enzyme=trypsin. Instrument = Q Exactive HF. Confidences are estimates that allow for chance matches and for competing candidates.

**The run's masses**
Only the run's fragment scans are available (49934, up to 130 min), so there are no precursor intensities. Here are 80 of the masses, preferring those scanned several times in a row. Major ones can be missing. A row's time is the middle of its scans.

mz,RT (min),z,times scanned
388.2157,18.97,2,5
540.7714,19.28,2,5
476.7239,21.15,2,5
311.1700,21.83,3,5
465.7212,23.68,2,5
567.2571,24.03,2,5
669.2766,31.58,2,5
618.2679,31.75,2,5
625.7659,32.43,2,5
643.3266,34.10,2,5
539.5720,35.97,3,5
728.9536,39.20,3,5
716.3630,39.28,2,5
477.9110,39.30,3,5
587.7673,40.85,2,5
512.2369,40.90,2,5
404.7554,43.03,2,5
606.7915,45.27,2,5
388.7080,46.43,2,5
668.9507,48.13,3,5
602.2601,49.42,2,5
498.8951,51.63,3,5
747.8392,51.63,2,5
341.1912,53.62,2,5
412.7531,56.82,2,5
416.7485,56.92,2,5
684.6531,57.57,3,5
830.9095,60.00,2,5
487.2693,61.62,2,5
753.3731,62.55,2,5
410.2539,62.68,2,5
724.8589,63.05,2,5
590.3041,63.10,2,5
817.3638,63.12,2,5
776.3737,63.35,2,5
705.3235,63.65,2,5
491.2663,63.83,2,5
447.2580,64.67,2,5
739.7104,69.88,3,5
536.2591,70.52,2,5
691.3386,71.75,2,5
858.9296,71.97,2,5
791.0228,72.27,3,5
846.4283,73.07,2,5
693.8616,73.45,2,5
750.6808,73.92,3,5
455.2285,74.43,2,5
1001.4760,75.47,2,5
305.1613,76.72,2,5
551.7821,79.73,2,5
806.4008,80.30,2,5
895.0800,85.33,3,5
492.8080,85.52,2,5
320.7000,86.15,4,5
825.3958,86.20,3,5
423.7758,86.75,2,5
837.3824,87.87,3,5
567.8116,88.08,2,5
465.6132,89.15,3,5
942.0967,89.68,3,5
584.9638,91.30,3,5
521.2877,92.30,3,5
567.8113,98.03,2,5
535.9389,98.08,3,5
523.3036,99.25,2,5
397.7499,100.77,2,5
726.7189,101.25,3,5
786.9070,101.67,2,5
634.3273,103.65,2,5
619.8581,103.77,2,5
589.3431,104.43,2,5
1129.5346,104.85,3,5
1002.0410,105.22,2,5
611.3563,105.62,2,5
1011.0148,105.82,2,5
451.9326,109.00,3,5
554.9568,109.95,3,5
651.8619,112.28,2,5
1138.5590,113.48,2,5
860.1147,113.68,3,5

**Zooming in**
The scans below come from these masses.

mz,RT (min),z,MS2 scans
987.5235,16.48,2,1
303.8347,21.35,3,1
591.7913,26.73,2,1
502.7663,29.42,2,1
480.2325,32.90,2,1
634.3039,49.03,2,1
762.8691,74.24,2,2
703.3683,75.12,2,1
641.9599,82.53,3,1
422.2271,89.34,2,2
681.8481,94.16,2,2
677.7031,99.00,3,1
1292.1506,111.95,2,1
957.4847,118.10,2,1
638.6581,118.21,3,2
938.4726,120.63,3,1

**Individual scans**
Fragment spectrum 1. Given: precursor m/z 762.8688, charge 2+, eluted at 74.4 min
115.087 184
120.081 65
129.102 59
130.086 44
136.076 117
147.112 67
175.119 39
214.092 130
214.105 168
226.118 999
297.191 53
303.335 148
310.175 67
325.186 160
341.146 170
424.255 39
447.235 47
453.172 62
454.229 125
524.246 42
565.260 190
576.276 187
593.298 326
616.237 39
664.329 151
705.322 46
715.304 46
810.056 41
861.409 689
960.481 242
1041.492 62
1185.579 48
Matched peaks: 147.112 [y1+]; 310.175 [y2+]; 447.235 [y3+]; 576.276 [y4+]; 705.322 [y5+]; 861.409 [y7+]; 960.481 [y8+]; 1185.579 [y10+]; 593.298 [y10++]; 565.260 [b5+]; 664.329 [b6+]; 129.102 [y1-H2O+]; 130.086 [y1-NH3+]; 226.118 [int. PQ]; 325.186 [int. PQV]; 341.146 [int. DPQ]; 424.255 [int. PQVV]; 453.172 [int. GEEH]; 454.229 [int. LDPQ]; 136.076 [imm(Y)]
Candidates: {"(-17.03)-QLDPQVVGEEHYK": "99%"}

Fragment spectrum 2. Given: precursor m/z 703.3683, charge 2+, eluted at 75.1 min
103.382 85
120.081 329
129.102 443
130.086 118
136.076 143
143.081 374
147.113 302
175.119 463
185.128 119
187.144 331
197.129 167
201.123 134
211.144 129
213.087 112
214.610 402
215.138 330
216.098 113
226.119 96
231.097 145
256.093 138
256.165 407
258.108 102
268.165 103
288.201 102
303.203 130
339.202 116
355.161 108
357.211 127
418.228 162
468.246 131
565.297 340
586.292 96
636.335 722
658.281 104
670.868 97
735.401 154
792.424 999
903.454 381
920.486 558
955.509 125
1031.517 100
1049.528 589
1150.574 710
Matched peaks: 147.113 [y1+]; 303.203 [y3+]; 418.228 [y4+]; 565.297 [y5+]; 636.335 [y6+]; 735.401 [y7+]; 792.424 [y8+]; 920.486 [y9+]; 1049.528 [y10+]; 1150.574 [y11+]; 143.081 [b2+]; 256.165 [b3+]; 357.211 [b4+]; 129.102 [y1-H2O+]; 130.086 [y1-NH3+]; 903.454 [y9-NH3+]; 1031.517 [y10-H2O+]; 339.202 [b4-H2O+]; 468.246 [b5-H2O+]; 185.128 [int. AL]; 187.144 [int. LT-CO]; 197.129 [int. LT-H2O]; 213.087 [int. TE-H2O]; 215.138 [int. LT]; 231.097 [int. TE]; 258.108 [int. EQ]; 120.081 [imm(F)]
Candidates: {"AALTEQGVAFDGVK": "99%"}

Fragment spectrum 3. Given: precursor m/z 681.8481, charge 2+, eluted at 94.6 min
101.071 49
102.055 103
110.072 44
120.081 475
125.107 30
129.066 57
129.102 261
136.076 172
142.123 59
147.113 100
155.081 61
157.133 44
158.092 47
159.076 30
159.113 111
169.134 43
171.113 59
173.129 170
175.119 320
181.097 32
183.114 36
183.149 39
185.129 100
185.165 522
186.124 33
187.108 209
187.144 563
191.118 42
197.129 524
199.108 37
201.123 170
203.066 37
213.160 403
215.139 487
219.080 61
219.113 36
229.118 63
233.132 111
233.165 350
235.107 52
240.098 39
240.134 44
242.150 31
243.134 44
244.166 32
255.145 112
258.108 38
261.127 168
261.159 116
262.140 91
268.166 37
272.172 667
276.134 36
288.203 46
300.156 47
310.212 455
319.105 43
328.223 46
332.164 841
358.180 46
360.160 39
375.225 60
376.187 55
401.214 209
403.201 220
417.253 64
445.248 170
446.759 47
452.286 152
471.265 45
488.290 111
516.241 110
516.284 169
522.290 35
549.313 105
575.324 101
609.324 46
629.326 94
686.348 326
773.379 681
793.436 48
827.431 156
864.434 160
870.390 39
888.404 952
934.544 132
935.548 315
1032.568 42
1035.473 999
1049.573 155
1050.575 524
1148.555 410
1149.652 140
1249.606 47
Matched peaks: 175.119 [y1+]; 272.172 [y2+]; 401.214 [y3+]; 516.241 [y4+]; 629.326 [y5+]; 686.348 [y6+]; 773.379 [y7+]; 888.404 [y8+]; 1035.473 [y9+]; 1148.555 [y10+]; 1249.606 [y11+]; 215.139 [b2+]; 328.223 [b3+]; 158.092 [y1-NH3+]; 255.145 [y2-NH3+]; 870.390 [y8-H2O+]; 197.129 [b2-H2O+]; 310.212 [b3-H2O+]; 187.144 [a2+]; 171.113 [int. GL]; 201.123 [int. LD-CO]; 203.066 [int. DS]; 229.118 [int. LD]; 233.165 [int. LF-CO]; 261.159 [int. LF]; 376.187 [int. LFD]; 102.055 [imm(E)]; 120.081 [imm(F)]
Candidates: {"LTLFDSGLDEPR": "99%"}

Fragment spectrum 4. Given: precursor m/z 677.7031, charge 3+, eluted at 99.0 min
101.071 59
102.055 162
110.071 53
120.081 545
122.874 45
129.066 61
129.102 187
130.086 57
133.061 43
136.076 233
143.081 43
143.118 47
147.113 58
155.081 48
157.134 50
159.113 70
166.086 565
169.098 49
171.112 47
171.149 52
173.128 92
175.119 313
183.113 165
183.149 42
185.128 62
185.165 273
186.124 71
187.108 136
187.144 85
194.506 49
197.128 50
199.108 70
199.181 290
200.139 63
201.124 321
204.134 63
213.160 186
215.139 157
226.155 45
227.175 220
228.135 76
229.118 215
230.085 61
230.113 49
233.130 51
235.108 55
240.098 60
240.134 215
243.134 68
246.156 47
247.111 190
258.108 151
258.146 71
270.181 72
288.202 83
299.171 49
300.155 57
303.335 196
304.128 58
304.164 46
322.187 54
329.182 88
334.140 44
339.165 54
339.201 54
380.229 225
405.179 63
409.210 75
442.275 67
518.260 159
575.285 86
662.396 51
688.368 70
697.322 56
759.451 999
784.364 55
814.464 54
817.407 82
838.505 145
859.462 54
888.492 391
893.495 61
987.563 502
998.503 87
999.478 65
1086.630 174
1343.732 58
Matched peaks: 147.113 [y1+]; 662.396 [y5+]; 759.451 [y6+]; 380.229 [y6++]; 888.492 [y7+]; 987.563 [y8+]; 1086.630 [y9+]; 1343.732 [y11+]; 247.111 [b2+]; 334.140 [b3+]; 405.179 [b4+]; 518.260 [b5+]; 575.285 [b6+]; 688.368 [b7+]; 817.407 [b8+]; 129.102 [y1-H2O+]; 130.086 [y1-NH3+]; 226.155 [y2-H2O+]; 183.113 [b2-CH4SO+]; 300.155 [int. GIE]; 329.182 [int. SAIG]; 101.071 [imm(Q)]; 102.055 [imm(E)]; 136.076 [imm(Y)]
Candidates: {"VM(+15.99)SAIGIEQVVEPYVRPK": "99%"}

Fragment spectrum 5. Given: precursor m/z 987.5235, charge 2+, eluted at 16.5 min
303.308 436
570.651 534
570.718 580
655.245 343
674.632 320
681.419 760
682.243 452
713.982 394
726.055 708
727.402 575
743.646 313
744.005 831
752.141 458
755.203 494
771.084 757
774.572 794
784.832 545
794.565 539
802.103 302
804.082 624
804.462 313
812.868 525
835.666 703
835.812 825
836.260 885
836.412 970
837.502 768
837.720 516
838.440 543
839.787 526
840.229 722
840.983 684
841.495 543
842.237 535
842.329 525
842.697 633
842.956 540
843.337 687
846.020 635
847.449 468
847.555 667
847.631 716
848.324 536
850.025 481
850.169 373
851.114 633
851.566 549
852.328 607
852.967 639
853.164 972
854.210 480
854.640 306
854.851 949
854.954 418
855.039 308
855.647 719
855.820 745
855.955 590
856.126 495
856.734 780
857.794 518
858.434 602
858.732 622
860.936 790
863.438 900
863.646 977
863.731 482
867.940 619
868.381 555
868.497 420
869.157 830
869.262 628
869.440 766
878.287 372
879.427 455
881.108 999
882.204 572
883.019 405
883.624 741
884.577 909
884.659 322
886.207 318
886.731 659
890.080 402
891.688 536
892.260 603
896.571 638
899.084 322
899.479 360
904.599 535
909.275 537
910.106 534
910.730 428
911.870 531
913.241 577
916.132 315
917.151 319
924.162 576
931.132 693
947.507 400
Matched peaks: nothing assigned
Candidates: no confident match

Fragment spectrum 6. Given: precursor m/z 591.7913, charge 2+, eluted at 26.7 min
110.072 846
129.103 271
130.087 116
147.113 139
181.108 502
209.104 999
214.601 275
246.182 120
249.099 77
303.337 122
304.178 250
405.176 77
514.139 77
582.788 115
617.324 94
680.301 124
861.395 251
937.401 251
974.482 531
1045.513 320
Matched peaks: 147.113 [y1+]; 246.182 [y2+]; 617.324 [y5+]; 861.395 [y7+]; 974.482 [y8+]; 1045.513 [y9+]; 209.104 [b2+]; 680.301 [b6+]; 405.176 [b7++]; 937.401 [b8+]; 129.103 [y1-H2O+]; 130.087 [y1-NH3+]; 304.178 [b3-H2O+]; 181.108 [a2+]; 582.788 [p-H2O++]; 110.072 [imm(H)]
Candidates: {"HALEDNEQVK": "99%"}

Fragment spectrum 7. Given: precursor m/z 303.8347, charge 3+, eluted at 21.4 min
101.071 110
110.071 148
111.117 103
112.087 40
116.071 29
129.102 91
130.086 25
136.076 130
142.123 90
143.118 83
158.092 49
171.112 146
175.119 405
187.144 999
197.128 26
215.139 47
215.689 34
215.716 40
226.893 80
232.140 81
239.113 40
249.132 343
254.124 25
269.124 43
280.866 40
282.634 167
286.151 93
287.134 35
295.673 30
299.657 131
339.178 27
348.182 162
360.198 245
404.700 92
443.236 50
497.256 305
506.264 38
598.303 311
Matched peaks: 175.119 [y1+]; 232.140 [y2+]; 360.198 [y3+]; 497.256 [y4+]; 249.132 [y4++]; 598.303 [y5+]; 299.657 [y5++]; 348.182 [y6++]; 215.139 [b2+]; 158.092 [y1-NH3+]; 339.178 [y6-H2O++]; 197.128 [b2-H2O+]; 187.144 [a2+]; 239.113 [int. TH]; 101.071 [imm(Q)]; 110.071 [imm(H)]; 112.087 [imm(R-NH3)]
Candidates: {"TIPTHQGR": "99%"}

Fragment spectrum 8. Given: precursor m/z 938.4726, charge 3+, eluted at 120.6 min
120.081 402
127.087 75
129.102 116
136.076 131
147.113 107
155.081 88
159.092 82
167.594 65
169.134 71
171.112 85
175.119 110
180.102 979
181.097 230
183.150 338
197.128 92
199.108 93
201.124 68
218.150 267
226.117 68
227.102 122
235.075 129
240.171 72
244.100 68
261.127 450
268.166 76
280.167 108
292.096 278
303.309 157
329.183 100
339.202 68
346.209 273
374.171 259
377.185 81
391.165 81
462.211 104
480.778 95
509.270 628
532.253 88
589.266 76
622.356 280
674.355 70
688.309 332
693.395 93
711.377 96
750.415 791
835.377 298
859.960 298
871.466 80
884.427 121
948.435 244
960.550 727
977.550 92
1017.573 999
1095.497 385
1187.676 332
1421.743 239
Matched peaks: 147.113 [y1+]; 218.150 [y2+]; 346.209 [y3+]; 509.270 [y4+]; 622.356 [y5+]; 693.395 [y6+]; 750.415 [y7+]; 960.550 [y9+]; 480.778 [y9++]; 1017.573 [y10+]; 1187.676 [y12+]; 1421.743 [y14+]; 711.377 [y14++]; 859.960 [y17++]; 261.127 [b2+]; 948.435 [b7+]; 1095.497 [b8+]; 129.102 [y1-H2O+]; 201.124 [y2-NH3+]; 329.183 [y3-NH3+]; 197.128 [b2-CH4SO+]; 884.427 [b7-CH4SO+]; 127.087 [int. GP-CO]; 155.081 [int. GP]; 171.112 [int. GL]; 181.097 [int. PT-H2O]; 199.108 [int. PT]; 227.102 [int. PE]; 235.075 [int. SM(+15.99)]; 268.166 [int. LGP]; 292.096 [int. SM(+15.99)G]; 339.202 [int. PIGA]; 374.171 [int. PEF]; 391.165 [int. VSM(+15.99)G]; 462.211 [int. FWQ]; 589.266 [int. PTVSM(+15.99)G]; 688.309 [int. PEFWQ]; 835.377 [int. PEFWQF]; 120.081 [imm(F)]; 136.076 [imm(Y)]; 159.092 [imm(W)]
Candidates: {"LM(+15.99)PEFWQFPTVSM(+15.99)GLGPIGAIYQAK": "99%"}

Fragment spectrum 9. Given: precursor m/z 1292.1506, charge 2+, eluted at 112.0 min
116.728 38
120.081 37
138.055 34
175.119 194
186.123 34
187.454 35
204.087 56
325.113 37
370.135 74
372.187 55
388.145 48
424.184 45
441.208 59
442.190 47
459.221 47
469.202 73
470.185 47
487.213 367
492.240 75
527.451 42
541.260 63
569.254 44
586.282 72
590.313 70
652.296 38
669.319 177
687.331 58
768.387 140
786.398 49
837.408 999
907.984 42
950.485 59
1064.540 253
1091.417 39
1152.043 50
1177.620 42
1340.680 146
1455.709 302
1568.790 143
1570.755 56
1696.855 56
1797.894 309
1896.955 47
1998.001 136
Matched peaks: 175.119 [y1+]; 492.240 [y4+]; 837.408 [y7+]; 950.485 [y8+]; 1064.540 [y9+]; 1177.620 [y10+]; 1340.680 [y11+]; 1455.709 [y12+]; 1568.790 [y13+]; 1696.855 [y14+]; 1797.894 [y15+]; 1896.955 [y16+]; 1998.001 [y17+]; 388.145 [b4+]; 487.213 [b5+]; 586.282 [b6+]; 687.331 [b7+]; 786.398 [b8+]; 370.135 [b4-H2O+]; 469.202 [b5-H2O+]; 470.185 [b5-NH3+]; 569.254 [b6-NH3+]; 669.319 [b7-H2O+]; 768.387 [b8-H2O+]; 459.221 [a5+]; 372.187 [int. GTNV]; 120.081 [imm(F)]
Candidates: {"DGTNVVTVTQIDYLNIPTFTTDR": "99%"}

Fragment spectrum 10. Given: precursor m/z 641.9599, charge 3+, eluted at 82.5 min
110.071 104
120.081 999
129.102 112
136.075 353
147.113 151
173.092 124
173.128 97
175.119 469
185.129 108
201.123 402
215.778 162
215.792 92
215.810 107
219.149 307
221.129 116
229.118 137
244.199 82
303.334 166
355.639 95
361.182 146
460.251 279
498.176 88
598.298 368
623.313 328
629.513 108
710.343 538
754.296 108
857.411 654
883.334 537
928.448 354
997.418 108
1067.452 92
Matched peaks: 175.119 [y1+]; 361.182 [y3+]; 460.251 [y4+]; 623.313 [y5+]; 710.343 [y6+]; 857.411 [y7+]; 928.448 [y8+]; 498.176 [b4+]; 754.296 [b7+]; 883.334 [b8+]; 1067.452 [b10+]; 185.129 [int. LA]; 110.071 [imm(H)]; 120.081 [imm(F)]; 136.075 [imm(Y)]
Candidates: {"AC(+57.02)HEQGAELAFSYVGER": "99%"}

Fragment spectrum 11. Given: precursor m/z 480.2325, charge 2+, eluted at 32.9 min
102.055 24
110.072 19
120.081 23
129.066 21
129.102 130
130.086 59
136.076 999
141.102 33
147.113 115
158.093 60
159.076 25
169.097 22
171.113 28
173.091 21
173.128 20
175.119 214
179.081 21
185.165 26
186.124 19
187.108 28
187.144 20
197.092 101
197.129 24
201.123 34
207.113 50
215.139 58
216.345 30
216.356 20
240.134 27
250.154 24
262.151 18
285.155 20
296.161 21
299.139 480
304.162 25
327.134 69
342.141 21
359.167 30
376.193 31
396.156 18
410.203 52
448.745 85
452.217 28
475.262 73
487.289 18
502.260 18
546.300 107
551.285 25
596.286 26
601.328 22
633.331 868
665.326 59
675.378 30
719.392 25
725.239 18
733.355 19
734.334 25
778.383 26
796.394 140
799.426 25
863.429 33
Matched peaks: 175.119 [y1+]; 262.151 [y2+]; 376.193 [y3+]; 475.262 [y4+]; 546.300 [y5+]; 633.331 [y6+]; 796.394 [y7+]; 327.134 [b2+]; 158.093 [y1-NH3+]; 359.167 [y3-NH3+]; 778.383 [y7-H2O+]; 396.156 [b3-H2O+]; 299.139 [a2+]; 159.076 [int. SA]; 171.113 [int. AV]; 285.155 [int. AVN]; 136.076 [imm(Y)]
Candidates: {"YYSAVNSR": "99%"}

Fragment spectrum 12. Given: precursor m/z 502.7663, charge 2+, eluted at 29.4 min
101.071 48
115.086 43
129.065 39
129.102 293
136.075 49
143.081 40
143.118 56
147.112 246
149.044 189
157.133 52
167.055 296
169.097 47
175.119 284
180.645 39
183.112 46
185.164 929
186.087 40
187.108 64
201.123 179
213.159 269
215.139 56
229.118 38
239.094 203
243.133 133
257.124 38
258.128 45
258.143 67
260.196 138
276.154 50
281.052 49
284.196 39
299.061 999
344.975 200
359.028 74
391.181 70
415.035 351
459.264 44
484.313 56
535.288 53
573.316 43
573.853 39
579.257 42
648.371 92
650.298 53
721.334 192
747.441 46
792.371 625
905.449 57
Matched peaks: 147.112 [y1+]; 276.154 [y2+]; 391.181 [y3+]; 579.257 [y5+]; 650.298 [y6+]; 721.334 [y7+]; 792.371 [y8+]; 905.449 [y9+]; 213.159 [b2+]; 284.196 [b3+]; 129.102 [y1-H2O+]; 258.143 [y2-H2O+]; 185.164 [a2+]
Candidates: {"VIAAASTDEK": "99%"}

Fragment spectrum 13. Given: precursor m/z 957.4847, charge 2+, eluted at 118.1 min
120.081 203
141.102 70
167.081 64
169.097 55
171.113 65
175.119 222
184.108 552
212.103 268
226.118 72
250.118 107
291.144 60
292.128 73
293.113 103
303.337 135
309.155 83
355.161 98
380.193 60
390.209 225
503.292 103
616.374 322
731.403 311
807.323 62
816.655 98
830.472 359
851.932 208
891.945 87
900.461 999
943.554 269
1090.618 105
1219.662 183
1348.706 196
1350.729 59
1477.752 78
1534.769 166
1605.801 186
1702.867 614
Matched peaks: 175.119 [y1+]; 390.209 [y3+]; 503.292 [y4+]; 616.374 [y5+]; 731.403 [y6+]; 830.472 [y7+]; 943.554 [y8+]; 1090.618 [y9+]; 1219.662 [y10+]; 1348.706 [y11+]; 1477.752 [y12+]; 1534.769 [y13+]; 1605.801 [y14+]; 1702.867 [y15+]; 851.932 [y15++]; 900.461 [y16++]; 212.103 [b2+]; 309.155 [b3+]; 380.193 [b4+]; 891.945 [y16-NH3++]; 291.144 [b3-H2O+]; 292.128 [b3-NH3+]; 184.108 [a2+]; 141.102 [int. PA-CO]; 169.097 [int. PA]; 226.118 [int. PAG]; 355.161 [int. PAGE]; 120.081 [imm(F)]
Candidates: {"NPPAGEEEFLVDLITNR": "99%"}

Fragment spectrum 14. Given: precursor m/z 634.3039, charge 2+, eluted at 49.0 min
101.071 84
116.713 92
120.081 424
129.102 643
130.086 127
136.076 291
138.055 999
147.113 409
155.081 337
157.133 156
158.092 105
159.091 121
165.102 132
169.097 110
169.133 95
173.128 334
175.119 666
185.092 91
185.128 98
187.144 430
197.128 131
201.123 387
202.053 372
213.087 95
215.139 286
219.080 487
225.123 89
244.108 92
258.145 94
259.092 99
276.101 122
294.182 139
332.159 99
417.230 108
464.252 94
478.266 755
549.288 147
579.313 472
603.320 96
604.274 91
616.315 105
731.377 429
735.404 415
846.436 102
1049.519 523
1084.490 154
Matched peaks: 147.113 [y1+]; 294.182 [y2+]; 478.266 [y4+]; 579.313 [y5+]; 735.404 [y7+]; 1049.519 [y10+]; 219.080 [b2+]; 276.101 [b3+]; 129.102 [y1-H2O+]; 130.086 [y1-NH3+]; 846.436 [y8-NH3+]; 155.081 [b2-CH4SO+]; 258.145 [int. GVT]; 332.159 [int. PSF]; 101.071 [imm(Q)]; 120.081 [imm(F)]
Candidates: {"AM(+15.99)GEQGVTPSFK": "99%"}

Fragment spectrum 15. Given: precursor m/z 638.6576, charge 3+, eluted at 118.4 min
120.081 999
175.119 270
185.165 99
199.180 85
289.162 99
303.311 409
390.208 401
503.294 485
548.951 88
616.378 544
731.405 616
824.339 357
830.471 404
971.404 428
Same neutral mass as scan 13, at another charge and at about the same time. The peaks in common include that scan's y1+, y3+, y4+, y5+, y6+ and y7+.
Matched peaks: 175.119 [y1+]; 289.162 [y2+]; 390.208 [y3+]; 503.294 [y4+]; 616.378 [y5+]; 731.405 [y6+]; 830.471 [y7+]; 824.339 [b8+]; 971.404 [b9+]; 120.081 [imm(F)]
Candidates: {"NPPAGEEEFLVDLITNR": "99%"}

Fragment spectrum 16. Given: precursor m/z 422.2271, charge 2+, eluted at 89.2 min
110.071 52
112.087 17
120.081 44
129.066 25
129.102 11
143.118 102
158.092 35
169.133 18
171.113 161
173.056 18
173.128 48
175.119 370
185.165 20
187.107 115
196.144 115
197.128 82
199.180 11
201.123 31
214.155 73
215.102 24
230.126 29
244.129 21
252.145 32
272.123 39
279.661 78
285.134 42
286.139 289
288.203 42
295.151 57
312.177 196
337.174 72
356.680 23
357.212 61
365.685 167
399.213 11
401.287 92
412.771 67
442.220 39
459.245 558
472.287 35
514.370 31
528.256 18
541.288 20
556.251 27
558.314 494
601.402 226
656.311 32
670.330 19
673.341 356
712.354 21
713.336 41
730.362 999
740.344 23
Matched peaks: 175.119 [y1+]; 312.177 [y2+]; 459.245 [y3+]; 558.314 [y4+]; 279.661 [y4++]; 673.341 [y5+]; 337.174 [y5++]; 730.362 [y6+]; 365.685 [y6++]; 171.113 [b2+]; 286.139 [b3+]; 158.092 [y1-NH3+]; 295.151 [y2-NH3+]; 442.220 [y3-NH3+]; 541.288 [y4-NH3+]; 656.311 [y5-NH3+]; 712.354 [y6-H2O+]; 713.336 [y6-NH3+]; 356.680 [y6-H2O++]; 143.118 [a2+]; 173.056 [int. GD]; 187.107 [int. DV-CO]; 215.102 [int. DV]; 272.123 [int. GDV]; 285.134 [int. FH]; 110.071 [imm(H)]; 112.087 [imm(R-NH3)]; 120.081 [imm(F)]
Candidates: {"LGDVFHR": "99%"}

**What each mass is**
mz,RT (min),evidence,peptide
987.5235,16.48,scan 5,no label
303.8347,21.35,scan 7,TIPTHQGR
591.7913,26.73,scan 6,HALEDNEQVK
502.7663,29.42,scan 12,VIAAASTDEK
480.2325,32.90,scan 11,YYSAVNSR
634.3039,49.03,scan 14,AM(+15.99)GEQGVTPSFK
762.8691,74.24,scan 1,(-17.03)-QLDPQVVGEEHYK
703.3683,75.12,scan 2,AALTEQGVAFDGVK
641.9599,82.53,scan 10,AC(+57.02)HEQGAELAFSYVGER
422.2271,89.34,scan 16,LGDVFHR
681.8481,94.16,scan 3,LTLFDSGLDEPR
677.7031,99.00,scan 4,VM(+15.99)SAIGIEQVVEPYVRPK
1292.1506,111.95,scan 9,DGTNVVTVTQIDYLNIPTFTTDR
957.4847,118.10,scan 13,NPPAGEEEFLVDLITNR
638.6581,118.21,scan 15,NPPAGEEEFLVDLITNR
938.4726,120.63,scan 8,LM(+15.99)PEFWQFPTVSM(+15.99)GLGPIGAIYQAK